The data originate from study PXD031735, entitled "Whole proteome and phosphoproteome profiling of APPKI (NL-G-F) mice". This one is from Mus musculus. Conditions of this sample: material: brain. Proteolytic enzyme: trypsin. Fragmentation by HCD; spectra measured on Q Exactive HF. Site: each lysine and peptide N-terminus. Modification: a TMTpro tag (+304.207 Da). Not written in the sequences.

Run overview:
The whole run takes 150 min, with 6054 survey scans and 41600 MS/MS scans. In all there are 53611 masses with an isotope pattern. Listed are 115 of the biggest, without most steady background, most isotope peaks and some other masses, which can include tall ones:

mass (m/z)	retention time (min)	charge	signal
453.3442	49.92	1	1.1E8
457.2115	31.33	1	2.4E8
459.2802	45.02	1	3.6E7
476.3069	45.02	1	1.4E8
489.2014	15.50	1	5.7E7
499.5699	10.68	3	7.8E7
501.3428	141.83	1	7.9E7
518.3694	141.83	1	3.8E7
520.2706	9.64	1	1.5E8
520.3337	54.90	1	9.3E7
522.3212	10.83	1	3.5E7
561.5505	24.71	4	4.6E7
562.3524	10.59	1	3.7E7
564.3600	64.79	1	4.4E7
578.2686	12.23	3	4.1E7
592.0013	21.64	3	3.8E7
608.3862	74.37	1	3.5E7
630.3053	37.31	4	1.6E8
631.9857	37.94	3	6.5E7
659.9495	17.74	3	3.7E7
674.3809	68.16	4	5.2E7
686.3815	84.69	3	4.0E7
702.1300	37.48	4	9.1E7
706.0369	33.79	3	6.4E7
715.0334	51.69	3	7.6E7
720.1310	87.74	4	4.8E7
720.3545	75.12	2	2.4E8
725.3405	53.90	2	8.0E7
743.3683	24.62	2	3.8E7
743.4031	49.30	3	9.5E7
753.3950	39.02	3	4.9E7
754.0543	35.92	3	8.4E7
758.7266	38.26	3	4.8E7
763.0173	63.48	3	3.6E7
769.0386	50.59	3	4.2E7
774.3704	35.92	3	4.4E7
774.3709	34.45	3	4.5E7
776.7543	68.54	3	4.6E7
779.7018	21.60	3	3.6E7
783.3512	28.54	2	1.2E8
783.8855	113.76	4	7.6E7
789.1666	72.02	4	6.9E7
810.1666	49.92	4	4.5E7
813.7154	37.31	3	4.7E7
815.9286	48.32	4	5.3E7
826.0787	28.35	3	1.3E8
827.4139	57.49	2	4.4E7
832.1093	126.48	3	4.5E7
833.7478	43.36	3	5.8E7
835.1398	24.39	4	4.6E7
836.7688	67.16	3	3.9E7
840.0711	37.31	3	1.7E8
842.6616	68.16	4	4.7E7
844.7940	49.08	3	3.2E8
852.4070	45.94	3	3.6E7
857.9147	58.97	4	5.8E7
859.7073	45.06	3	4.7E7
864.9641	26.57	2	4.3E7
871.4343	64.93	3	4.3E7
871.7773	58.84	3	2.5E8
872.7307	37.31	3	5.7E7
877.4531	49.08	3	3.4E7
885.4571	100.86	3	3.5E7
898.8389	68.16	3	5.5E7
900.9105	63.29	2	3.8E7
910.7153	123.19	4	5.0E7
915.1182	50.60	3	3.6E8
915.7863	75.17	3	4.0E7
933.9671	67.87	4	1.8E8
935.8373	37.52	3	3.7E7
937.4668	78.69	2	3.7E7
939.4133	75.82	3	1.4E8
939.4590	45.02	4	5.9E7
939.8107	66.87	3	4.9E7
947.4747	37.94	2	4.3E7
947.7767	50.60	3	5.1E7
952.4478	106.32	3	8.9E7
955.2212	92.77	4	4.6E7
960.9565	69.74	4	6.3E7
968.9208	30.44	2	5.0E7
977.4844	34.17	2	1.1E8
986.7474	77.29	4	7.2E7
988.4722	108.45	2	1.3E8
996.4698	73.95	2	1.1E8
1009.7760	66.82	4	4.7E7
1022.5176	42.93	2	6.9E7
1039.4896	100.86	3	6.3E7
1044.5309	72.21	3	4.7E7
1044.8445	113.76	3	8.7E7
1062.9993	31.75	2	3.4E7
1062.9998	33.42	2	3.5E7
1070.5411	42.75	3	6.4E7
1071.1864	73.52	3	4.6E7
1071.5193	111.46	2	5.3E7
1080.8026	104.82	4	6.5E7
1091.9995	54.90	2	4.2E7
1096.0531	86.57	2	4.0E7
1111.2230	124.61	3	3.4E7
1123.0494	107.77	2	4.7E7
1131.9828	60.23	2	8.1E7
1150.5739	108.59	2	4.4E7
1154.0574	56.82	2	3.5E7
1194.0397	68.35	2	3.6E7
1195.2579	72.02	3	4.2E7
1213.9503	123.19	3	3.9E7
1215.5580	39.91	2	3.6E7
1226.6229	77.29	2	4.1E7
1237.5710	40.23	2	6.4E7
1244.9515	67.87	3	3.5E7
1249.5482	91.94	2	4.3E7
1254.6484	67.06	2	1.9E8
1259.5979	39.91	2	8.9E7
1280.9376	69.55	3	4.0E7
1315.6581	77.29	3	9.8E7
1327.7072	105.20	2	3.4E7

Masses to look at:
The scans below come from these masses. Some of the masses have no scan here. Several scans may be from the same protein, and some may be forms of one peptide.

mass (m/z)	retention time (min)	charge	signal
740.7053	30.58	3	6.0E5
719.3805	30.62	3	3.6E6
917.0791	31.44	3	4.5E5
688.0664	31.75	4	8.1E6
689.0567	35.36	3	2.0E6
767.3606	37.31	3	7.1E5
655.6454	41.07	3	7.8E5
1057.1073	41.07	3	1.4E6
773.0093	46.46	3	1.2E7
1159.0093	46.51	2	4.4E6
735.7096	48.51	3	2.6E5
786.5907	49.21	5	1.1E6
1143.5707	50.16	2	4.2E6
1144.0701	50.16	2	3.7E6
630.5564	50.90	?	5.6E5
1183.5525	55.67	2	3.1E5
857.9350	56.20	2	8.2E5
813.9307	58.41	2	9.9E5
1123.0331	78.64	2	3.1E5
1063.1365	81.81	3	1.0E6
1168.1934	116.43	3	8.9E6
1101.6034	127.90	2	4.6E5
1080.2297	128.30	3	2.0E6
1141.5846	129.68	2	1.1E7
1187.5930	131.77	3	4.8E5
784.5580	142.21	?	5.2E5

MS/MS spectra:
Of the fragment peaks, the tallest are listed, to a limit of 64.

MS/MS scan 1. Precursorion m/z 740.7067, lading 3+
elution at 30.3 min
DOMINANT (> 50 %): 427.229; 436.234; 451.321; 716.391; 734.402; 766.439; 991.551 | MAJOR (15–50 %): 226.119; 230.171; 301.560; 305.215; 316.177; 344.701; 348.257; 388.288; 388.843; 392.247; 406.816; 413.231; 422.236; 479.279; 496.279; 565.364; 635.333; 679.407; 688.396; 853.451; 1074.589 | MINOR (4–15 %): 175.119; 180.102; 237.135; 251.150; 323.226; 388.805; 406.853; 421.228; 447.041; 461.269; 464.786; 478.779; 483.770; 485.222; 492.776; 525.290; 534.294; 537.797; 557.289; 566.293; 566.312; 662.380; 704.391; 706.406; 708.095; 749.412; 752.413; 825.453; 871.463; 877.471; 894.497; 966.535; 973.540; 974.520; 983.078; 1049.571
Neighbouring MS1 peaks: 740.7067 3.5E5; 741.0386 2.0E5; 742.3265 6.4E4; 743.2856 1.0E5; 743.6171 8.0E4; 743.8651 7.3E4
Interpreted peaks: y1 +K = 451.32 | y2 +N = 565.36 | y3 +N = 679.41 | y4 +S = 766.44 | y5 +Q = 894.50 | y6 +P = 991.55 | y6(2+) = 496.28 | b1 +S = 392.25 | b2 +S = 479.28 | b3 +S = 566.31 | b6(2+) +S[Phospho]VH = 485.22 | y3-NH3 = 662.38 | y4-NH3 = 749.41 | y5-NH3 = 877.47 | y6-H2O = 973.54 | y6-NH3 = 974.52 | y7-CH4SO = 1074.59 | b2-H2O = 461.27 | b4-H3PO4 = 635.33 | b5-H3PO4 = 734.40 | b6-H3PO4 = 871.46 | b6-H3PO4(2+) = 436.23 | b7-H3PO4(2+) = 492.78 | b8-H3PO4(2+) = 566.29 | internal PQ = 226.12 | internal VH = 237.14 | internal HL = 251.15 | tag ion = 305.22
Proposed peptides:
1. SSSS[Phospho]VHLM[Oxidation]PQSNNK (98%)
Source protein: Calcium/calmodulin-dependent protein kinase type II subunit gamma (Camk2g, Q923T9)

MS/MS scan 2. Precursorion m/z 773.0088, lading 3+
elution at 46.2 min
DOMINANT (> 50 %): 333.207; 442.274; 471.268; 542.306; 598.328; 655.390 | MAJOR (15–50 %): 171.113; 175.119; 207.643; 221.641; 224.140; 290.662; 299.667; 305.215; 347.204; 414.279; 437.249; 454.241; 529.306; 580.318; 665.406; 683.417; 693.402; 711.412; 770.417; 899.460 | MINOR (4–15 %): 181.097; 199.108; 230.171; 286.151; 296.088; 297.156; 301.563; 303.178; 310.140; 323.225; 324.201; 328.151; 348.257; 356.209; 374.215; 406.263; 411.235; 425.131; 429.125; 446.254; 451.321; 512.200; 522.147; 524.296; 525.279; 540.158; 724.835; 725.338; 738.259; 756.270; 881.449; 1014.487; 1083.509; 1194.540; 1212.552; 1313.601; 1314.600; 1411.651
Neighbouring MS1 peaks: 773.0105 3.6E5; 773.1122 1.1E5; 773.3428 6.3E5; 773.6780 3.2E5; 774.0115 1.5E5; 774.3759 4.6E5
Interpreted peaks: y1 +R = 175.12 | y2 +Q = 303.18 | y3 +A = 374.22 | y4 +P = 471.27 | y5 +A = 542.31 | y6 +I = 655.39 | y7 +D = 770.42 | y8 +E = 899.46 | y9 +D = 1014.49 | b1 +H = 442.27 | b1(2+) = 221.64 | b2 +S = 529.31 | y2-NH3 = 286.15 | y4-NH3 = 454.24 | y5-NH3 = 525.28 | y8-H2O = 881.45 | y10-H3PO4 = 1083.51 | y11-H3PO4 = 1212.55 | y12-H3PO4 = 1313.60 | b3-H3PO4 = 598.33 | b3-H3PO4(2+) = 299.67 | b4-H3PO4 = 711.41 | b4-H3PO4(2+) = 356.21 | a1 = 414.28 | internal PT-CO = 171.11 | internal PT-H2O = 181.10 | internal PT = 199.11 | internal PAQ = 297.16 | internal PTE-H2O = 310.14 | internal PTE = 328.15 | tag ion = 305.22 | y12-H3PO4+i = 1314.60
Proposed peptides:
1. HSS[Phospho]LPTES[Phospho]DEDIAPAQR (95%)
Source protein: AP-3 complex subunit delta-1 (Ap3d1, O54774)

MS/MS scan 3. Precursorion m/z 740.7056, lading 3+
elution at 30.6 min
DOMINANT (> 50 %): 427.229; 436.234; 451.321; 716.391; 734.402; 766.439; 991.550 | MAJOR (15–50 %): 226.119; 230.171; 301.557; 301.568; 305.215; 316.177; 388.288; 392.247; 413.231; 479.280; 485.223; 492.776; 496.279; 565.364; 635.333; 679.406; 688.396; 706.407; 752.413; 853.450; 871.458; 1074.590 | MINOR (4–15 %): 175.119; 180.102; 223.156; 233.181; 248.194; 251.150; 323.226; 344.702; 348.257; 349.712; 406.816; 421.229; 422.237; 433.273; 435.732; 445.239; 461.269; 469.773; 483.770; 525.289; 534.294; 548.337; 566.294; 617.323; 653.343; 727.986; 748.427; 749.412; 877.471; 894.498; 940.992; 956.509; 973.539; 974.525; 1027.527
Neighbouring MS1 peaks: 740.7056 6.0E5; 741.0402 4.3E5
Same precursor as scan 1 and at about the same time. The peaks in common include scan 1's b6(2+), y1, y2, y3, y4, y5, y6 and y6(2+).
Interpreted peaks: y1 +K = 451.32 | y2 +N = 565.36 | y3 +N = 679.41 | y4 +S = 766.44 | y5 +Q = 894.50 | y6 +P = 991.55 | y6(2+) = 496.28 | b1 +S = 392.25 | b2 +S = 479.28 | b6(2+) = 485.22 | y2-NH3 = 548.34 | y4-H2O = 748.43 | y4-NH3 = 749.41 | y5-NH3 = 877.47 | y6-H2O = 973.54 | y6-NH3 = 974.53 | y7-CH4SO = 1074.59 | b2-H2O = 461.27 | b4-H3PO4 = 635.33 | b5-H3PO4 = 734.40 | b6-H3PO4 = 871.46 | b6-H3PO4(2+) = 436.23 | b7-H3PO4(2+) = 492.78 | b8-H3PO4(2+) = 566.29 | internal HL-CO = 223.16 | internal PQ = 226.12 | internal HL = 251.15 | tag ion = 305.22
Proposed peptides:
1. SSSS[Phospho]VHLM[Oxidation]PQSNNK (65%)
2. SSS[Phospho]SVHLM[Oxidation]PQSNNK (30%)
Same sequence; the site is what is uncertain.
Source protein: Calcium/calmodulin-dependent protein kinase type II subunit gamma (Camk2g, Q923T9)

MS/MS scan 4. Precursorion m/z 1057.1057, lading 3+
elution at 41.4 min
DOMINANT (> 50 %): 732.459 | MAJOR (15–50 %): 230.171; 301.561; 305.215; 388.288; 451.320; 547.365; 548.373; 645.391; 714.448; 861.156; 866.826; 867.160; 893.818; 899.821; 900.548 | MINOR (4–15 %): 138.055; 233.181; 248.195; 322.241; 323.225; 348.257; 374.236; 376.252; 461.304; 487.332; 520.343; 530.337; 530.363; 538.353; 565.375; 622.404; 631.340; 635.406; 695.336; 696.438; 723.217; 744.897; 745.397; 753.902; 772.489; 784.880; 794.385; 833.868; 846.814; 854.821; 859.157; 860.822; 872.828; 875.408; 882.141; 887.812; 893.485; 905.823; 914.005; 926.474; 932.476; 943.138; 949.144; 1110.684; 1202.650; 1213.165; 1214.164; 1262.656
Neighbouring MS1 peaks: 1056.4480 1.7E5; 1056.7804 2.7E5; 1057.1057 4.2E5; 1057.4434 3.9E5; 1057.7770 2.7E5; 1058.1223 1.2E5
Interpreted peaks: y1 +K = 451.32 | y2 +P = 548.37 | y3 +S = 635.41 | y4 +P = 732.46 | b1 +A = 376.25 | b4 +M[Oxidation]GD = 695.34 | y2-H2O = 530.36 | y4-H2O = 714.45 | y6-H2O(2+) = 622.40 | b4-CH4SO = 631.34 | b6-CH4SO = 875.41 | a1 = 348.26 | tag ion = 305.22
Proposed peptides:
1. AM[Oxidation]GDEDS[Phospho]GDS[Phospho]DT[Phospho]S[Phospho]PKPSPK (40%)
2. AM[Oxidation]GDEDS[Phospho]GDS[Phospho]DTS[Phospho]PKPS[Phospho]PK (15%)
3. AM[Oxidation]GDEDS[Phospho]GDSDT[Phospho]S[Phospho]PKPS[Phospho]PK (10%)
Same sequence; the site is what is uncertain.
Source protein: Disks large-associated protein 1 (Dlgap1, Q9D415), if the peptide is right

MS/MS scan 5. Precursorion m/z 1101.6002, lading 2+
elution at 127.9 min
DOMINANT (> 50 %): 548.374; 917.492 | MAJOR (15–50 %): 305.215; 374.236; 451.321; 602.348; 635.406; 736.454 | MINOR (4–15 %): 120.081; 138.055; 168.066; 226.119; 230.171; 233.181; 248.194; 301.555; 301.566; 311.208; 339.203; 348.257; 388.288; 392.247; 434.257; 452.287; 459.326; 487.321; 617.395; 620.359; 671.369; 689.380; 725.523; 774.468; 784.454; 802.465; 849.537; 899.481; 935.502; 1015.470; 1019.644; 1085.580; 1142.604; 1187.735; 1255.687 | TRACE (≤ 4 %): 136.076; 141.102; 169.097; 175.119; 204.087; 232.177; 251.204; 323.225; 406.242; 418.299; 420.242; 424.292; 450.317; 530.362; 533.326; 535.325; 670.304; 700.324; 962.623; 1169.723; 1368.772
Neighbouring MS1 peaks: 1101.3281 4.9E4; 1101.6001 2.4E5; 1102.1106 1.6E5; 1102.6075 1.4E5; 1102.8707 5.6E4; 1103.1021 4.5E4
Interpreted peaks: y1 +K = 451.32 | y2 +P = 548.37 | y3 +S = 635.41 | y4 +T = 736.45 | y5 +L = 849.54 | y6 +L = 962.62 | y7 +G = 1019.64 | y9 +PA = 1187.74 | b3 +S[Phospho]LD = 700.32 | b6 +SLD = 1015.47 | y2-H2O = 530.36 | y3-H2O = 617.40 | y9-H2O = 1169.72 | b2-H3PO4 = 487.32 | b3-H3PO4 = 602.35 | b4-H3PO4 = 689.38 | b5-H3PO4 = 802.47 | b6-H3PO4 = 917.49 | b8-H3PO4 = 1085.58 | b9-H3PO4 = 1142.60 | b10-H3PO4 = 1255.69 | b11-H3PO4 = 1368.77 | internal PA-CO = 141.10 | internal PA = 169.10 | internal PAG = 226.12 | internal PAGL = 339.20 | internal PAGLL = 452.29 | tag ion = 305.22
Proposed peptides:
1. S[Phospho]LDSLDPAGLLTSPK (75%)
2. SLDS[Phospho]LDPAGLLTSPK (25%)
Same sequence; the site is what is uncertain.
Source protein: Disks large-associated protein 1 (Dlgap1, Q9D415)

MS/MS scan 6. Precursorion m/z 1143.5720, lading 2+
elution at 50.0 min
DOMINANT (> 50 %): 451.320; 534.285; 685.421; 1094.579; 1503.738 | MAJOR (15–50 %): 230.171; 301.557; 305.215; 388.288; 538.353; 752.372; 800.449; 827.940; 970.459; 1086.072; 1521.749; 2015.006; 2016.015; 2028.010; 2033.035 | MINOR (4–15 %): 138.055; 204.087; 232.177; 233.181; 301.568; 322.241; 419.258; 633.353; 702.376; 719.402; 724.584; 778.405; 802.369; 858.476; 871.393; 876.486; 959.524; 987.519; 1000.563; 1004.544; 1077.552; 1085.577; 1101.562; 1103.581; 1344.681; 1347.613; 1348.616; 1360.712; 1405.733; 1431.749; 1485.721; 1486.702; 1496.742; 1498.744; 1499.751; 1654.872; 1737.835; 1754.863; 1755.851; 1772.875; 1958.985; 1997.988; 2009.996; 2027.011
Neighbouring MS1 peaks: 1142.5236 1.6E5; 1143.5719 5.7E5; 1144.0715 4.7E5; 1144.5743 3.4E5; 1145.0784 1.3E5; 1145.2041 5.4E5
Interpreted peaks: y1 +K = 451.32 | y2 +S = 538.35 | y3 +F = 685.42 | y4 +D = 800.45 | y6 +TV = 1000.56 | b1 +N = 419.26 | b2 +D = 534.29 | b3 +V = 633.35 | y11-H3PO4(2+) = 778.41 | y12-H3PO4 = 1654.87 | y12-H3PO4(2+) = 827.94 | b4-H3PO4 = 702.38 | b5-H3PO4 = 858.48 | b6-H3PO4 = 987.52 | b7-H3PO4 = 1101.56 | b11-H3PO4 = 1503.74 | b11-H3PO4(2+) = 752.37 | b13-H3PO4 = 1737.84 | p-H3PO4(2+) = 1094.58 | tag ion = 305.22
Proposed peptides:
1. NDVS[Phospho]RENSTVDFSK (55%)
2. NDVSRENS[Phospho]TVDFSK (40%)
Same sequence; the site is what is uncertain.
Source protein: Sodium-driven chloride bicarbonate exchanger (Slc4a10, Q5DTL9)

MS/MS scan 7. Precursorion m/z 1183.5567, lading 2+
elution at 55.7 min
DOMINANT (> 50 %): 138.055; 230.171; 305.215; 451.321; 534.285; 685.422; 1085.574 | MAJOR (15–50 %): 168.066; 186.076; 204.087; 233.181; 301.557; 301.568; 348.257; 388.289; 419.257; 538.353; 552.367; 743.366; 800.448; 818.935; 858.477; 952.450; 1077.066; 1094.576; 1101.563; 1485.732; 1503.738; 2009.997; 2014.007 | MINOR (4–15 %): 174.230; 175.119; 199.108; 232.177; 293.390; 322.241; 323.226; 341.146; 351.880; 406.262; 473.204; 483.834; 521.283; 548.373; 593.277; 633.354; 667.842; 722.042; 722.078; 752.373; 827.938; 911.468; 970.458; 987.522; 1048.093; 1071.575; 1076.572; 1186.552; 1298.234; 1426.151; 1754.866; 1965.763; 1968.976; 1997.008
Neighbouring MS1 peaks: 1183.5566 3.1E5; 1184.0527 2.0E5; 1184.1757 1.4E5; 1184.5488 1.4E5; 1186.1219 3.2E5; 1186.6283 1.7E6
Interpreted peaks: y1 +K = 451.32 | y2 +S = 538.35 | y3 +F = 685.42 | y4 +D = 800.45 | b1 +N = 419.26 | b2 +D = 534.29 | b3 +V = 633.35 | b5-H3PO4 = 858.48 | b6-H3PO4 = 987.52 | b7-H3PO4 = 1101.56 | tag ion = 305.22
Proposed peptides:
1. NDVS[Phospho]RENST[Phospho]VDFSK (50%)
2. NDVS[Phospho]RENS[Phospho]TVDFSK (45%)
Same sequence; the site is what is uncertain.
Source protein: Sodium-driven chloride bicarbonate exchanger (Slc4a10, Q5DTL9)

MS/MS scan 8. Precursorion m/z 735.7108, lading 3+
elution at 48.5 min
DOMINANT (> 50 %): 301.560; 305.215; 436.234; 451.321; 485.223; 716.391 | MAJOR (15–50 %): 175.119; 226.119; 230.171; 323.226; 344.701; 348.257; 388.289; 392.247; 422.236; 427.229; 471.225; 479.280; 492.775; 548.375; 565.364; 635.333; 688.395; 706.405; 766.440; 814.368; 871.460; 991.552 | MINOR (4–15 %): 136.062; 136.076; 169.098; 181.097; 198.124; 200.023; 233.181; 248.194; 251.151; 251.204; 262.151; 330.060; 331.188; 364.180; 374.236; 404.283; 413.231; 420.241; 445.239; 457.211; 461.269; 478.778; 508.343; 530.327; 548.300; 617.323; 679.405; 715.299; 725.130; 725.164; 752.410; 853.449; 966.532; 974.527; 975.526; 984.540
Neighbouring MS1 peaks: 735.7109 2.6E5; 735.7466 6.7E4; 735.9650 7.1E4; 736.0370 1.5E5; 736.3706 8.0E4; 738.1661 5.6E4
Interpreted peaks: y1 +K = 451.32 | y2 +N = 565.36 | y3 +N = 679.41 | y4 +S = 766.44 | y6 +PQ = 991.55 | b1 +S = 392.25 | b2 +S = 479.28 | b6(2+) = 485.22 | y6-NH3 = 974.53 | b2-H2O = 461.27 | b3-H3PO4 = 548.30 | b4-H3PO4 = 635.33 | b4-H2O = 715.30 | b5-H2O = 814.37 | b6-H3PO4 = 871.46 | b6-H3PO4(2+) = 436.23 | b7-H3PO4 = 984.54 | b7-H3PO4(2+) = 492.78 | tag ion = 305.22 | y6-NH3+i = 975.53
Proposed peptides:
1. SSS[Phospho]SVHLMPQSNNK with an M+1 precursor (85%)
2. SSSS[Phospho]VHLMPQSNNK with an M+1 precursor (10%)
3. SS[Phospho]SSVHLMPQSNNK with an M+1 precursor (5%)
Same sequence; the site is what is uncertain.
Source protein: Calcium/calmodulin-dependent protein kinase type II subunit gamma (Camk2g, Q923T9)

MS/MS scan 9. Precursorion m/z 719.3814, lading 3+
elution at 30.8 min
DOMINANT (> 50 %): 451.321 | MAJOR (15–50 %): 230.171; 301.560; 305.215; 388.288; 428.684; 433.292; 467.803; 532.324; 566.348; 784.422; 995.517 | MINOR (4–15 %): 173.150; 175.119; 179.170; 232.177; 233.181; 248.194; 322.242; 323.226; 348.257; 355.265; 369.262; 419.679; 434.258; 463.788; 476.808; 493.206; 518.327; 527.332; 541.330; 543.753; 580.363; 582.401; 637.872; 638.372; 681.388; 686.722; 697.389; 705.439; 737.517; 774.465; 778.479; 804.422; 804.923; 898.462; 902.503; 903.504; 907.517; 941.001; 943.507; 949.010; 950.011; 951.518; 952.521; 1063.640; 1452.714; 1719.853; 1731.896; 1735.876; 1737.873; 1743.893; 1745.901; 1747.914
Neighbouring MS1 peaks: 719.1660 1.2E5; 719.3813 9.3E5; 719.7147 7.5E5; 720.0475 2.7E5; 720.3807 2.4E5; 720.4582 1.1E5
Interpreted peaks: y1 +K = 451.32 | y2 +D = 566.35 | y3 +M = 697.39 | y4 +S = 784.42 | y5 +N = 898.46 | y6 +P = 995.52 | b1 +K = 737.52 | b1(2+) = 369.26 | b2(2+) +Q = 433.29 | b3-H3PO4(2+) = 467.80 | b4-H3PO4 = 1063.64 | b4-H3PO4(2+) = 532.32 | b6-H3PO4(2+) = 637.87 | b7-H3PO4(2+) = 681.39 | b9-H3PO4(2+) = 804.42 | p-H3PO4(3+) = 686.72 | tag ion = 305.22 | b6-H3PO4(2+)+i = 638.37 | b9-H3PO4(2+)+i = 804.92
Proposed peptides:
1. KQS[Phospho]EPNSMDK (99%)
Source protein: Sodium-driven chloride bicarbonate exchanger (Slc4a10, Q5DTL9)

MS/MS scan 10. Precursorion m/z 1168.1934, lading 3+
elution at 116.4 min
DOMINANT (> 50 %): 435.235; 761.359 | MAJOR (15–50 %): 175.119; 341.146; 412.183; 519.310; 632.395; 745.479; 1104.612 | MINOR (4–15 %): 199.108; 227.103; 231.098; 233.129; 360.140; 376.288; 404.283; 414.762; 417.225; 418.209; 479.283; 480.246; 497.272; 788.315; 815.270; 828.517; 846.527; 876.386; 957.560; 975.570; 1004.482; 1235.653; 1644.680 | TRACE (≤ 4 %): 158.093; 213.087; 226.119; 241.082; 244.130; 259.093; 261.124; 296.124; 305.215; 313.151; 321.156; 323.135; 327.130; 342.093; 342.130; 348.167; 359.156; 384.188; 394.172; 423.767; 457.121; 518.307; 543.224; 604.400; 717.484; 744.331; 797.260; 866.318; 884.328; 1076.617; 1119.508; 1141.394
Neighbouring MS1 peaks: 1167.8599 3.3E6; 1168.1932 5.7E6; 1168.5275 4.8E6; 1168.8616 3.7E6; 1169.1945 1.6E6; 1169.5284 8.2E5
Interpreted peaks: y2 +DP = 231.10 | b1 +V = 404.28 | b2 +D = 519.31 | b3 +I = 632.40 | b4 +I = 745.48 | b5 +T = 846.53 | b6 +E = 975.57 | b7 +E = 1104.61 | y2-H2O = 213.09 | y3-H2O = 327.13 | b5-H2O = 828.52 | b6-H2O = 957.56 | a1 = 376.29 | a3 = 604.40 | a4 = 717.48 | a7 = 1076.62 | internal PEN-H2O = 323.14 | internal PEN = 341.15 | internal TEE-H2O = 342.13 | internal TEE = 360.14 | internal PENA = 412.18 | tag ion = 305.22
Proposed peptides:
1. VDIITEEM[Oxidation]PENALPS[Phospho]DEDDKDPNDP (85%)
Source protein: AP-3 complex subunit delta-1 (Ap3d1, O54774)

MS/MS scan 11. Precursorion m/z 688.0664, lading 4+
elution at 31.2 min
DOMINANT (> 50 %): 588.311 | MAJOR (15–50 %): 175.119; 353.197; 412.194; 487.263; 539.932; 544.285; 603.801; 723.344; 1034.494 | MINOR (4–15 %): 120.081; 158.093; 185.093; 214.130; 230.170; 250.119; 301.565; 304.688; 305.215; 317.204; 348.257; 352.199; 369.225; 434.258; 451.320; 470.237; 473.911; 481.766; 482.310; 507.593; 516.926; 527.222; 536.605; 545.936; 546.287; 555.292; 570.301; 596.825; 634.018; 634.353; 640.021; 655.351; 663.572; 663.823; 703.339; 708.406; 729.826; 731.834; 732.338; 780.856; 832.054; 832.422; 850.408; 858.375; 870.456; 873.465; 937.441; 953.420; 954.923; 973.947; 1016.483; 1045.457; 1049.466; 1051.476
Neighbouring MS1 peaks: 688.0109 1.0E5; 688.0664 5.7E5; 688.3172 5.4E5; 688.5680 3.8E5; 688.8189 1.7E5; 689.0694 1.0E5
Interpreted peaks: y1 +R = 175.12 | y4 +PSQ = 487.26 | y5 +T = 588.31 | y6 +D = 703.34 | y7 +F = 850.41 | y8 +S = 937.44 | y9 +P = 1034.49 | b1 +E = 434.26 | b3(2+) +RD = 353.20 | b6(2+) +SGL = 481.77 | b7(2+) +E = 546.29 | b8(2+) +D = 603.80 | b10(3+) +GR = 473.91 | b11(3+) +E = 516.93 | b12(2+) +S[Phospho] = 858.38 | y1-NH3 = 158.09 | y4-NH3 = 470.24 | y5-H2O = 570.30 | y9-H2O = 1016.48 | y13-H3PO4(2+) = 723.34 | y14-H3PO4(2+) = 780.86 | y18-H3PO4(2+) = 973.95 | p-H3PO4(4+) = 663.57 | internal PS = 185.09 | internal GR = 214.13 | immonium F = 120.08 | tag ion = 305.22 | p-H3PO4(4+)+i = 663.82
Proposed peptides:
1. ERDSGLEDGRES[Phospho]PSFDTPSQR (99%)
Source protein: Sodium-driven chloride bicarbonate exchanger (Slc4a10, Q5DTL9)

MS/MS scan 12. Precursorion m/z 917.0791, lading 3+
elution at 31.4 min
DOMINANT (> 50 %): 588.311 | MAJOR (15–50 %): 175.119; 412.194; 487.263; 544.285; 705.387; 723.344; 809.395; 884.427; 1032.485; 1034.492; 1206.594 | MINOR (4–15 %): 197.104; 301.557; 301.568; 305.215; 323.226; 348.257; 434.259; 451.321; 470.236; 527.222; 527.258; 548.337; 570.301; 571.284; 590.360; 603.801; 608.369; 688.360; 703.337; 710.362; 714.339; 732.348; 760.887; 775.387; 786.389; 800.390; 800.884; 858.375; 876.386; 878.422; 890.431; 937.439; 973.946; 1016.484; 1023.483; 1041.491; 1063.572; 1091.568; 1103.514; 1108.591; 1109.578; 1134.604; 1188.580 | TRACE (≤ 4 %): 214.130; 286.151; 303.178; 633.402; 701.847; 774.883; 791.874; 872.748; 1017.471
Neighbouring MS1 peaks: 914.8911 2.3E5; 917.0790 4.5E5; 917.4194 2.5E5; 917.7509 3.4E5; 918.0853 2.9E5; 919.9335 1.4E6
The same neutral mass as scan 11, at another charge and at about the same time. Recurring here: scan 11's b8(2+), b12(2+), y1, y4, y5, y6, y8 and y9.
Interpreted peaks: y1 +R = 175.12 | y2 +Q = 303.18 | y4 +PS = 487.26 | y5 +T = 588.31 | y6 +D = 703.34 | y8 +SF = 937.44 | y9 +P = 1034.49 | b1 +E = 434.26 | b2 +R = 590.36 | b3 +D = 705.39 | b7 = 1091.57 | b8 +D = 1206.59 | b8(2+) = 603.80 | b10(2+) +GR = 710.36 | b11(2+) +E = 774.88 | b12(2+) +S[Phospho] = 858.38 | y2-NH3 = 286.15 | y4-NH3 = 470.24 | y5-H2O = 570.30 | y5-NH3 = 571.28 | y9-H2O = 1016.48 | y9-NH3 = 1017.47 | y10-H3PO4 = 1103.51 | y13-H3PO4(2+) = 723.34 | y18-H3PO4(2+) = 973.95 | b3-NH3 = 688.36 | b4-NH3 = 775.39 | b8-H2O = 1188.58 | b10-NH3(2+) = 701.85 | b12-H3PO4(2+) = 809.40 | b16-H3PO4(2+) = 1032.49 | a7 = 1063.57 | p-H3PO4(3+) = 884.43 | internal GR = 214.13 | tag ion = 305.22
Proposed peptides:
1. ERDSGLEDGRES[Phospho]PSFDTPSQR (90%)
Source protein: Sodium-driven chloride bicarbonate exchanger (Slc4a10, Q5DTL9)

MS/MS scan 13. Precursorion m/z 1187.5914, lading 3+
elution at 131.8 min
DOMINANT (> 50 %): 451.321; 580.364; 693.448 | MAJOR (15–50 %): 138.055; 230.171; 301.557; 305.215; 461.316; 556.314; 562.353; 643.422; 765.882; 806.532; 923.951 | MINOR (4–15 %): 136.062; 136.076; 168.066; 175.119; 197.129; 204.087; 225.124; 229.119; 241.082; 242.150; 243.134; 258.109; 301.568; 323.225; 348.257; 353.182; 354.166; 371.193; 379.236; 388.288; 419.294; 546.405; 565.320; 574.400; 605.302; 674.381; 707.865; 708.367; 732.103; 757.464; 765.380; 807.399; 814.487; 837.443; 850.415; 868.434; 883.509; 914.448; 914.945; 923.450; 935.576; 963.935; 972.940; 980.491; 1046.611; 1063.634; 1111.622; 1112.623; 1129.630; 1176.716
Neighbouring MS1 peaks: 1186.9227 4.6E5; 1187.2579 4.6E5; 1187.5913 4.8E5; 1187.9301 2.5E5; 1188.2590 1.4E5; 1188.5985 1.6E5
Interpreted peaks: y1 +K = 451.32 | y2 +E = 580.36 | y3 +L = 693.45 | y4 +L = 806.53 | y5 +E = 935.58 | y6 +Q = 1063.63 | y7 +L = 1176.72 | b1 +R = 461.32 | b2 +L = 574.40 | y2-H2O = 562.35 | y6-NH3 = 1046.61 | b3-H3PO4 = 643.42 | b4-H3PO4 = 757.46 | b4-H3PO4(2+) = 379.24 | b5-H3PO4 = 814.49 | b8-H3PO4 = 1129.63 | b8-H3PO4(2+) = 565.32 | b8-H2O(2+) = 605.30 | a2 = 546.41 | internal EL-H2O = 225.12 | internal ID = 229.12 | internal QI = 242.15 | internal EL = 243.13 | internal QE = 258.11 | internal ELQ-H2O = 353.18 | internal ELQ = 371.19 | tag ion = 305.22
Proposed peptides:
1. RLS[Phospho]NGSIDS[Phospho]TDDTSQIVELQELLEK with an M+2 precursor (30%)
2. RLS[Phospho]NGSIDST[Phospho]DDTSQIVELQELLEK with an M+2 precursor (25%)
3. RLS[Phospho]NGSIDSTDDTS[Phospho]QIVELQELLEK with an M+2 precursor (20%)
4. RLS[Phospho]NGSIDSTDDT[Phospho]SQIVELQELLEK with an M+2 precursor (15%)
Same sequence; the site is what is uncertain.
Source protein: Liprin-alpha-2 (Ppfia2, Q8BSS9)

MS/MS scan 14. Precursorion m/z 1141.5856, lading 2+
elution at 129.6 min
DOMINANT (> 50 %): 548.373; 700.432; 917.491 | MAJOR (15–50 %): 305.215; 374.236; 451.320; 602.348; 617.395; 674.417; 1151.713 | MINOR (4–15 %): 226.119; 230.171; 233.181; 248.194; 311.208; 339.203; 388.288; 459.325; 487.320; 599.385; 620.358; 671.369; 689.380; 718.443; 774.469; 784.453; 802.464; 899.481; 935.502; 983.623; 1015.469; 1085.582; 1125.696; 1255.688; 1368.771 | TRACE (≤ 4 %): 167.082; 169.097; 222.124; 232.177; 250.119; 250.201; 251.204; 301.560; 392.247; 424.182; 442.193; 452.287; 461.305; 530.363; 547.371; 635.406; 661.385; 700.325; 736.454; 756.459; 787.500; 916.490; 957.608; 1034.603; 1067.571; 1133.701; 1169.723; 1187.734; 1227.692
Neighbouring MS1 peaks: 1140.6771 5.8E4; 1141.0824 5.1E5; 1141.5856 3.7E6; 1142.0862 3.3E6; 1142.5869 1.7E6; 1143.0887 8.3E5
Interpreted peaks: y1 +K = 451.32 | y2 +P = 548.37 | b3 +S[Phospho]LD = 700.33 | b6 +SLD = 1015.47 | y2-H2O = 530.36 | y3-H3PO4 = 617.40 | y4-H3PO4 = 718.44 | y9-H3PO4 = 1169.72 | b2-H3PO4 = 487.32 | b3-H3PO4 = 602.35 | b4-H3PO4 = 689.38 | b5-H3PO4 = 802.46 | b6-H3PO4 = 917.49 | b8-H3PO4 = 1085.58 | b10-H3PO4 = 1255.69 | b11-H3PO4 = 1368.77 | internal PA = 169.10 | internal PAG = 226.12 | internal PAGL = 339.20 | internal PAGLL = 452.29 | tag ion = 305.22
Proposed peptides:
1. S[Phospho]LDSLDPAGLLTS[Phospho]PK (80%)
2. S[Phospho]LDSLDPAGLLT[Phospho]SPK (10%)
Same sequence; the site is what is uncertain.
Source protein: Disks large-associated protein 1 (Dlgap1, Q9D415)

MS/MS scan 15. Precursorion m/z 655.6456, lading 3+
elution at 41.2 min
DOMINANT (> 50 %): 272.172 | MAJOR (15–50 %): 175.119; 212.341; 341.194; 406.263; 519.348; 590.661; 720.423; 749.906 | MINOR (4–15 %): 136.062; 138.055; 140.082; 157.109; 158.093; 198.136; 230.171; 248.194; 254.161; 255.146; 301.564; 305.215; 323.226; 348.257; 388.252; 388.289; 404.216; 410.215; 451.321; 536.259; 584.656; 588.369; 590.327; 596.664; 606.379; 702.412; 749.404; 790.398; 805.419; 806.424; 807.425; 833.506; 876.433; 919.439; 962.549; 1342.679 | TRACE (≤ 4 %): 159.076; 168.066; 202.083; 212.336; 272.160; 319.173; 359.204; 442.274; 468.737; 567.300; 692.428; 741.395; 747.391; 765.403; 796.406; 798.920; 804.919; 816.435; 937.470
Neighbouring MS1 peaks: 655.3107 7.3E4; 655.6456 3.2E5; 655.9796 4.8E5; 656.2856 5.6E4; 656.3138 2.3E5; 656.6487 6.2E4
Interpreted peaks: y1 +R = 175.12 | y2 +P = 272.17 | y3 +S = 359.20 | b1 +T = 406.26 | b2 +I = 519.35 | b3 +S = 606.38 | b4 +N = 720.42 | b5 +L = 833.51 | b6 +E = 962.55 | y1-H2O = 157.11 | y1-NH3 = 158.09 | y2-H2O = 254.16 | y2-NH3 = 255.15 | y3-H2O = 341.19 | b3-H2O = 588.37 | b4-H2O = 702.41 | a4 = 692.43 | internal SN = 202.08 | tag ion = 305.22
Proposed peptides:
1. TISNLEGS[Phospho]PS[Phospho]RSPR (50%)
2. TISNLEGS[Phospho]PSRS[Phospho]PR (35%)
3. TISNLEGSPS[Phospho]RS[Phospho]PR (15%)
Same sequence; the site is what is uncertain.
Source protein: ERC protein 2 (Erc2, Q6PH08)

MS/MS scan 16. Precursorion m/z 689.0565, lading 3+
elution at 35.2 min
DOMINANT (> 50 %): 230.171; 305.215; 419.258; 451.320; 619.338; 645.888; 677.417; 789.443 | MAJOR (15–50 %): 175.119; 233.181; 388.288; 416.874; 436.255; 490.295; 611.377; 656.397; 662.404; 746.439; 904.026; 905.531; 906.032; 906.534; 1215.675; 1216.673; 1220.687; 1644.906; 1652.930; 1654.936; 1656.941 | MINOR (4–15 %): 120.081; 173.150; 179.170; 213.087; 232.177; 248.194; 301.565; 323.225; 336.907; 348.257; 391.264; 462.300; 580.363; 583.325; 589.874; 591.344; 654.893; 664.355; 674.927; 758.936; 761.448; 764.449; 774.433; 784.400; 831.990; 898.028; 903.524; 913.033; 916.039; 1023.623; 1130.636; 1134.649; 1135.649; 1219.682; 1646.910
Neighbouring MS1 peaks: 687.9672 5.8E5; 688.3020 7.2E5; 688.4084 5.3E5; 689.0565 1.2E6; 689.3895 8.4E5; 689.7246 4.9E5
Interpreted peaks: y1 +K = 451.32 | y2 +E = 580.36 | y3 +P = 677.42 | y9 = 1646.91 | b1 +N = 419.26 | b2 +A = 490.30 | b3 +E = 619.34 | b5 +AV = 789.44 | b6(2+) +K = 611.38 | y4-H3PO4 = 746.44 | y5-H3PO4(2+) = 589.87 | y7-H3PO4(2+) = 674.93 | b7-H3PO4(2+) = 645.89 | b9-H3PO4(2+) = 758.94 | a1 = 391.26 | a2 = 462.30 | a3 = 591.34 | a5 = 761.45 | p-H3PO4(3+) = 656.40 | tag ion = 305.22
Proposed peptides:
1. NAEAVKS[Phospho]PEK (99%)
Source protein: AP-3 complex subunit delta-1 (Ap3d1, O54774)

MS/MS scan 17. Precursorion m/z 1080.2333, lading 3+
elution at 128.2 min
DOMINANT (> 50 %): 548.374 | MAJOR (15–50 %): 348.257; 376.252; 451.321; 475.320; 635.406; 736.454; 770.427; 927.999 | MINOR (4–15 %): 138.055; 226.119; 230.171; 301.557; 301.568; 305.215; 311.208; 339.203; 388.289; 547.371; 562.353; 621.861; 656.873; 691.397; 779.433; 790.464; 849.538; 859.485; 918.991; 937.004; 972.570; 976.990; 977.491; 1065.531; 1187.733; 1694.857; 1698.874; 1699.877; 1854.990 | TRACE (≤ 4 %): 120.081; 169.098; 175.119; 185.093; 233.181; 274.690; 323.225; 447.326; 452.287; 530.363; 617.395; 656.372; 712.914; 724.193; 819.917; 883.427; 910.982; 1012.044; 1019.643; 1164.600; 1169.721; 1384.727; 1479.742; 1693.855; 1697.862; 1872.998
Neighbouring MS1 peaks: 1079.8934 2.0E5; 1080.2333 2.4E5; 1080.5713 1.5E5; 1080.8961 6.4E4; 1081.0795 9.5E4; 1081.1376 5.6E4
Interpreted peaks: y1 +K = 451.32 | y2 +P = 548.37 | y2(2+) = 274.69 | y3 +S = 635.41 | y4 +T = 736.45 | y5 +L = 849.54 | y7 +GL = 1019.64 | y9 +PA = 1187.73 | y13 = 1697.86 | b1 +A = 376.25 | b2 +V = 475.32 | b3 +S = 562.35 | b4 +E = 691.40 | b5 +V = 790.46 | y2-H2O = 530.36 | y3-H2O = 617.40 | y9-H2O = 1169.72 | b6-H3PO4 = 859.49 | b7-H3PO4 = 972.57 | b9-H3PO4(2+) = 621.86 | b12-H3PO4(2+) = 779.43 | b15-H3PO4(2+) = 976.99 | a1 = 348.26 | a2 = 447.33 | internal PA = 169.10 | internal SP = 185.09 | internal PAG = 226.12 | internal PAGL = 339.20 | internal PAGLL = 452.29 | tag ion = 305.22 | b15-H3PO4(2+)+i = 977.49 | y13+i = 1698.87 | y13+2i = 1699.88
Proposed peptides:
1. AVSEVS[Phospho]INRSLDS[Phospho]LDPAGLLTSPK with an M+1 precursor (95%)
Source protein: Disks large-associated protein 1 (Dlgap1, Q9D415)

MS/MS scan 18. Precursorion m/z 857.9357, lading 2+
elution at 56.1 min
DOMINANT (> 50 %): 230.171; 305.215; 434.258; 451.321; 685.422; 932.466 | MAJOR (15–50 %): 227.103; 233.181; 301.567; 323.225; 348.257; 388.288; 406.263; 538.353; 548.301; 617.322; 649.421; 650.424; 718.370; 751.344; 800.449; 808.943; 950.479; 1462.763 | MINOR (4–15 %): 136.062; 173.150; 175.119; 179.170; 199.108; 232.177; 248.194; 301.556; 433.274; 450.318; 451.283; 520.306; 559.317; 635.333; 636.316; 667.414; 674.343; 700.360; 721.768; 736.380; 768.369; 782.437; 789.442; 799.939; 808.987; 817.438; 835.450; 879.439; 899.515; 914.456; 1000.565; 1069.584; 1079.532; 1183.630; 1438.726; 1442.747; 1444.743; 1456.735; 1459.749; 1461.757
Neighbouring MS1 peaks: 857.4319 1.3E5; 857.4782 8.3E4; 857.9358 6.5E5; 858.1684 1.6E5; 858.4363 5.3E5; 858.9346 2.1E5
Interpreted peaks: y1 +K = 451.32 | y2 +S = 538.35 | y3 +F = 685.42 | y4 +D = 800.45 | y5 +V = 899.52 | b1 +E = 434.26 | b2 +N = 548.30 | b3 +S = 635.33 | y3-H2O = 667.41 | y4-H2O = 782.44 | y7-H3PO4 = 1069.58 | y8-H3PO4 = 1183.63 | b3-H2O = 617.32 | b4-H3PO4 = 718.37 | b5-H3PO4 = 817.44 | b6-H3PO4 = 932.47 | b7-H3PO4 = 1079.53 | a1 = 406.26 | a2 = 520.31 | p-H3PO4(2+) = 808.94 | tag ion = 305.22
Proposed peptides:
1. ENST[Phospho]VDFSK (55%)
2. ENS[Phospho]TVDFSK (45%)
Same sequence; the site is what is uncertain.
Source protein: Sodium-driven chloride bicarbonate exchanger (Slc4a10, Q5DTL9) (or a close relative)

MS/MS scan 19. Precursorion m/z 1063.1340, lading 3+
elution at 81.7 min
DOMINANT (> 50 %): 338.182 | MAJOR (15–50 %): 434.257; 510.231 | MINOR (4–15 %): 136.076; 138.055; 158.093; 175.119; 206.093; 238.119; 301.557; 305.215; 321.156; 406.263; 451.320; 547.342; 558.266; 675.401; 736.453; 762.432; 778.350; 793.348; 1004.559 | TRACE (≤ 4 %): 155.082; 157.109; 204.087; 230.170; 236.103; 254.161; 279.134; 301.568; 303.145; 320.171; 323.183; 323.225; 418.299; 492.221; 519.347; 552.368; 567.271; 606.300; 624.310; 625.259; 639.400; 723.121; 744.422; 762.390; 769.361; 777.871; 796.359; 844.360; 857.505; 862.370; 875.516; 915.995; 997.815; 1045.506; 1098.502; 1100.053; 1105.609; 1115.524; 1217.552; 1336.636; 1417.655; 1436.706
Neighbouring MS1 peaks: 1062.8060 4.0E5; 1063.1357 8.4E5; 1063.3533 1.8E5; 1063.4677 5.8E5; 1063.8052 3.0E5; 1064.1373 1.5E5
Interpreted peaks: y1 +R = 175.12 | y2 +Y = 338.18 | y4 +GD = 510.23 | b1 +E = 434.26 | b2 +I = 547.34 | b3 +Q = 675.40 | b4 +S = 762.43 | b5 +L = 875.52 | b6 +E = 1004.56 | b7 +T = 1105.61 | y1-H2O = 157.11 | y1-NH3 = 158.09 | y2-H2O = 320.17 | y2-NH3 = 321.16 | y4-H2O = 492.22 | y8-NH3 = 862.37 | y10-NH3 = 1115.52 | y10-NH3(2+) = 558.27 | b4-H2O = 744.42 | b5-H2O = 857.51 | a1 = 406.26 | a2 = 519.35 | internal PR = 254.16 | immonium Y = 136.08 | tag ion = 305.22
Proposed peptides:
1. EIQSLETS[Phospho]EDQLS[Phospho]EPRSPANGDYR with an M+2 precursor (40%)
2. EIQSLETSEDQLS[Phospho]EPRS[Phospho]PANGDYR with an M+2 precursor (35%)
Same sequence; the site is what is uncertain.
Source protein: Transmembrane protein 108 (Tmem108, Q8BHE4), if the peptide is right

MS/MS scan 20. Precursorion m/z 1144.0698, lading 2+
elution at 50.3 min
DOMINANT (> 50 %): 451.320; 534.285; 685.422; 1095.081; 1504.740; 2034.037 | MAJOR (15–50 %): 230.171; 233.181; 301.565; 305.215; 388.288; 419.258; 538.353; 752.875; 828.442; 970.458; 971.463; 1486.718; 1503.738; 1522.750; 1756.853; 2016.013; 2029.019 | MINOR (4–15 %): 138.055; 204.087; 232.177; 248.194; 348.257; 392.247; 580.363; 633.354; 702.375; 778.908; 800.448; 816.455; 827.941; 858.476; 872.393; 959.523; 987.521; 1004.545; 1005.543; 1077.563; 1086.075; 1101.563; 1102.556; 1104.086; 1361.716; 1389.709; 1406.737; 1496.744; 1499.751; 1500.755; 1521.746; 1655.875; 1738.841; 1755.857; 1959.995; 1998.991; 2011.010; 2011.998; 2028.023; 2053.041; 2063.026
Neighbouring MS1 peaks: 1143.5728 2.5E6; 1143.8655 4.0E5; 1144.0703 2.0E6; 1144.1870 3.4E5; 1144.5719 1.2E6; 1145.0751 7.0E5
Interpreted peaks: y1 +K = 451.32 | y2 +S = 538.35 | y3 +F = 685.42 | y4 +D = 800.45 | b1 +N = 419.26 | b2 +D = 534.29 | b3 +V = 633.35 | y12-H3PO4(2+) = 827.94 | b4-H3PO4 = 702.38 | b5-H3PO4 = 858.48 | b6-H3PO4 = 987.52 | b7-H3PO4 = 1101.56 | b11-H3PO4 = 1503.74 | tag ion = 305.22 | y12-H3PO4(2+)+i = 828.44 | b11-H3PO4+i = 1504.74
Proposed peptides:
1. NDVS[Phospho]RENSTVDFSK with an M+1 precursor (60%)
2. NDVSRENS[Phospho]TVDFSK with an M+1 precursor (20%)
3. NDVSRENST[Phospho]VDFSK with an M+1 precursor (20%)
Same sequence; the site is what is uncertain.
Source protein: Sodium-driven chloride bicarbonate exchanger (Slc4a10, Q5DTL9)

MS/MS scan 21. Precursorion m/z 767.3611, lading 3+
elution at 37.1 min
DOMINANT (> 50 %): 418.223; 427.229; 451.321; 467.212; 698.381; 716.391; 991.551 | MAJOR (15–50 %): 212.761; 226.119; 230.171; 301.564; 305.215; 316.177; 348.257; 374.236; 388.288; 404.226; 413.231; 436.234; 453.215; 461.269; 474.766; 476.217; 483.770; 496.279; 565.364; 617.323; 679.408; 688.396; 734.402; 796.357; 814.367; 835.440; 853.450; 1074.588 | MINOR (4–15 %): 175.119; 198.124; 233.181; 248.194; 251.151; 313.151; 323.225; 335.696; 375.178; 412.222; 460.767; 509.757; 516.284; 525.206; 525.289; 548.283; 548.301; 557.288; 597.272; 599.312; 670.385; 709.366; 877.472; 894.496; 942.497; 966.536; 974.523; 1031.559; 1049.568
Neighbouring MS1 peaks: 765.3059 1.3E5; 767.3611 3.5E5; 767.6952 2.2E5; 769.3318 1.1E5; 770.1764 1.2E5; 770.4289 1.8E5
Relative to scan 1, the neutral mass is about 79.96 Da heavier. The peaks in common include scan 1's y1, y2, y3, y5, y6 and y6(2+). Shifted by that mass, divided by the ion's charge: that scan's b6(2+) to 525.21.
Interpreted peaks: y1 +K = 451.32 | y2 +N = 565.36 | y3 +N = 679.41 | y5 +QS = 894.50 | y6 +P = 991.55 | y6(2+) = 496.28 | b6(2+) = 525.21 | y5-NH3 = 877.47 | y6-NH3 = 974.52 | y7-CH4SO = 1074.59 | b2-H3PO4 = 461.27 | b3-H3PO4 = 548.30 | b5-H3PO4 = 814.37 | b6-H3PO4(2+) = 476.22 | internal PQS = 313.15 | tag ion = 305.22
Proposed peptides:
1. S[Phospho]SSS[Phospho]VHLM[Oxidation]PQSNNK (85%)
2. SS[Phospho]SS[Phospho]VHLM[Oxidation]PQSNNK (5%)
Same sequence; the site is what is uncertain.
Source protein: Calcium/calmodulin-dependent protein kinase type II subunit gamma (Camk2g, Q923T9)

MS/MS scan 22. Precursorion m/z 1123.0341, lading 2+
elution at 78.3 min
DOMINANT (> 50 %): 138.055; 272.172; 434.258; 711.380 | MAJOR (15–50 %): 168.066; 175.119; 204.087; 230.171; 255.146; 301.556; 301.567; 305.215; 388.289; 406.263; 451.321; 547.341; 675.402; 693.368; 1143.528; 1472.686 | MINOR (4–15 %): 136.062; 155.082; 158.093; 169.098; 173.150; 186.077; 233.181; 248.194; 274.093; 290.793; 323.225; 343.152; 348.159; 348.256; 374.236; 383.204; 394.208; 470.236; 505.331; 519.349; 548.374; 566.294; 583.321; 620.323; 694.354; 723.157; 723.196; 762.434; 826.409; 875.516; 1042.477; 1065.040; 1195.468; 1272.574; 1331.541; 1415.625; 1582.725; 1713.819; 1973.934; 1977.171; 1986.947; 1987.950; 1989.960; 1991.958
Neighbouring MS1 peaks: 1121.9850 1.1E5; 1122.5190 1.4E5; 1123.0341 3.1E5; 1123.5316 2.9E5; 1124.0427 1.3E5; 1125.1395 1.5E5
Interpreted peaks: y1 +R = 175.12 | y2 +P = 272.17 | b1 +E = 434.26 | b2 +I = 547.34 | b3 +Q = 675.40 | b4 +S = 762.43 | b5 +L = 875.52 | y1-NH3 = 158.09 | y2-NH3 = 255.15 | y3-H2O = 383.20 | y4-H3PO4 = 470.24 | y5-H3PO4 = 583.32 | y6-H3PO4 = 711.38 | y7-H3PO4 = 826.41 | y9-H3PO4 = 1042.48 | y10-H3PO4 = 1143.53 | y11-H3PO4 = 1272.57 | y13-H3PO4 = 1472.69 | y15-H3PO4 = 1713.82 | a1 = 406.26 | a2 = 519.35 | tag ion = 305.22
Proposed peptides:
1. EIQSLETSEDQLS[Phospho]EPR (99%)
Source protein: Transmembrane protein 108 (Tmem108, Q8BHE4)

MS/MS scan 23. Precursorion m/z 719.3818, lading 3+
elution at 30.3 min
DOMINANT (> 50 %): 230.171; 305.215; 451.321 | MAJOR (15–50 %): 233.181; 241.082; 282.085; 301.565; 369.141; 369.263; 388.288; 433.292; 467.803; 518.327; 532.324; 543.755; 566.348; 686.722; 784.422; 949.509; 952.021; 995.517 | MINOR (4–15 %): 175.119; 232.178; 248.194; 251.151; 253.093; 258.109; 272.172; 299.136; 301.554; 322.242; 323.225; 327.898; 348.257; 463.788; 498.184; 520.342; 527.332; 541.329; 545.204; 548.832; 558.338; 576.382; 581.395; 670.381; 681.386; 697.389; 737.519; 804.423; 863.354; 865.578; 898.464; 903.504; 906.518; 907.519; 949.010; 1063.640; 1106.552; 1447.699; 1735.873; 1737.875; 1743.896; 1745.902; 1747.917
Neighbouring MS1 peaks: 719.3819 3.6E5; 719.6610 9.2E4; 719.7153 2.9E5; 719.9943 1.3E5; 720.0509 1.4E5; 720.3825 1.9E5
The same precursor as scan 9. Recurring here: scan 9's b1(2+), b2(2+), y1, y2, y3, y4, y5 and y6.
Interpreted peaks: y1 +K = 451.32 | y2 +D = 566.35 | y3 +M = 697.39 | y4 +S = 784.42 | y5 +N = 898.46 | y6 +P = 995.52 | b1 +K = 737.52 | b1(2+) = 369.26 | b2 +Q = 865.58 | b2(2+) = 433.29 | y7-H2O = 1106.55 | b3-H3PO4(2+) = 467.80 | b4-H3PO4 = 1063.64 | b4-H3PO4(2+) = 532.32 | b7-H3PO4(2+) = 681.39 | b9-H3PO4(2+) = 804.42 | p-H3PO4(3+) = 686.72 | internal PNS = 299.14 | internal PNSMD = 545.20 | tag ion = 305.22
Proposed peptides:
1. KQS[Phospho]EPNSMDK (99%)
Source protein: Sodium-driven chloride bicarbonate exchanger (Slc4a10, Q5DTL9)

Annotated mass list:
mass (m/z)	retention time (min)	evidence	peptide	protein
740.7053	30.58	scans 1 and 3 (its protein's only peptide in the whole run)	SSSS[Phospho]VHLM[Oxidation]PQSNNK	Camk2g (rests on one peptide)
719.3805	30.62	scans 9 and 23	KQS[Phospho]EPNSMDK	Slc4a10
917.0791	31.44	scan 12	ERDSGLEDGRES[Phospho]PSFDTPSQR	Slc4a10
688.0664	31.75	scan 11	ERDSGLEDGRES[Phospho]PSFDTPSQR	Slc4a10
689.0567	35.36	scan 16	NAEAVKS[Phospho]PEK	Ap3d1
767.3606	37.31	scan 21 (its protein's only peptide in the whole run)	S[Phospho]SSS[Phospho]VHLM[Oxidation]PQSNNK (site uncertain)	Camk2g (rests on one peptide)
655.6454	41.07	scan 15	TISNLEGS[Phospho]PS[Phospho]RSPR (site uncertain)	Erc2
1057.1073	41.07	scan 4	AM[Oxidation]GDEDS[Phospho]GDS[Phospho]DT[Phospho]S[Phospho]PKPSPK (only a guess)	Dlgap1, if the peptide is right
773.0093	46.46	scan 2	HSS[Phospho]LPTES[Phospho]DEDIAPAQR	Ap3d1
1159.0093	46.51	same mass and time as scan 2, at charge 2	HSS[Phospho]LPTES[Phospho]DEDIAPAQR	Ap3d1
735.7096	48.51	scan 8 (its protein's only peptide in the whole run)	SSS[Phospho]SVHLMPQSNNK with an M+1 precursor (site uncertain)	Camk2g (rests on one peptide)
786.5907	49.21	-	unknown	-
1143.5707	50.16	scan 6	NDVS[Phospho]RENSTVDFSK (site uncertain)	Slc4a10
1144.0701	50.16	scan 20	NDVS[Phospho]RENSTVDFSK with an M+1 precursor (site uncertain)	Slc4a10
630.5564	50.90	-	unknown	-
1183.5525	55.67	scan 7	NDVS[Phospho]RENST[Phospho]VDFSK (site uncertain)	Slc4a10
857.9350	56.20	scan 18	ENST[Phospho]VDFSK (site uncertain)	Slc4a10 (or a close relative)
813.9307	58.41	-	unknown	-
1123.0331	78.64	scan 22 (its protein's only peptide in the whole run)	EIQSLETSEDQLS[Phospho]EPR	Tmem108 (rests on one peptide)
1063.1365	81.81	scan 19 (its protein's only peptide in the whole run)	EIQSLETS[Phospho]EDQLS[Phospho]EPRSPANGDYR with an M+2 precursor (only a guess)	Tmem108, if the peptide is right (rests on one peptide)
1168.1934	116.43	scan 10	VDIITEEM[Oxidation]PENALPS[Phospho]DEDDKDPNDP	Ap3d1
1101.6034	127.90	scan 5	S[Phospho]LDSLDPAGLLTSPK (site uncertain)	Dlgap1
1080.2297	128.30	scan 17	AVSEVS[Phospho]INRSLDS[Phospho]LDPAGLLTSPK with an M+1 precursor	Dlgap1
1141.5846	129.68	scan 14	S[Phospho]LDSLDPAGLLTS[Phospho]PK (site uncertain)	Dlgap1
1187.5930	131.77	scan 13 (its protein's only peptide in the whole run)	RLS[Phospho]NGSIDS[Phospho]TDDTSQIVELQELLEK with an M+2 precursor (site uncertain)	Ppfia2 (rests on one peptide)
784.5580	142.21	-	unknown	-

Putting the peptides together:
- Scans 2, 10 and 16: 3 peptides of AP-3 complex subunit delta-1 (Ap3d1, O54774). These scans cover residues 753-794 and 819-828 of its 1199 residues.
- Scans 5, 14 and 17: 2 peptides of Disks large-associated protein 1 (Dlgap1, Q9D415). These scans cover residues 416-439 of its 992 residues. Scan 4 may belong here too.
- Scans 6, 7, 9, 11, 12, 18, 20 and 23: 4 peptides of Sodium-driven chloride bicarbonate exchanger (Slc4a10, Q5DTL9). These scans cover residues 78-98, 245-254 and 273-286 of its 1118 residues. 1 of the peptides could also come from a close relative.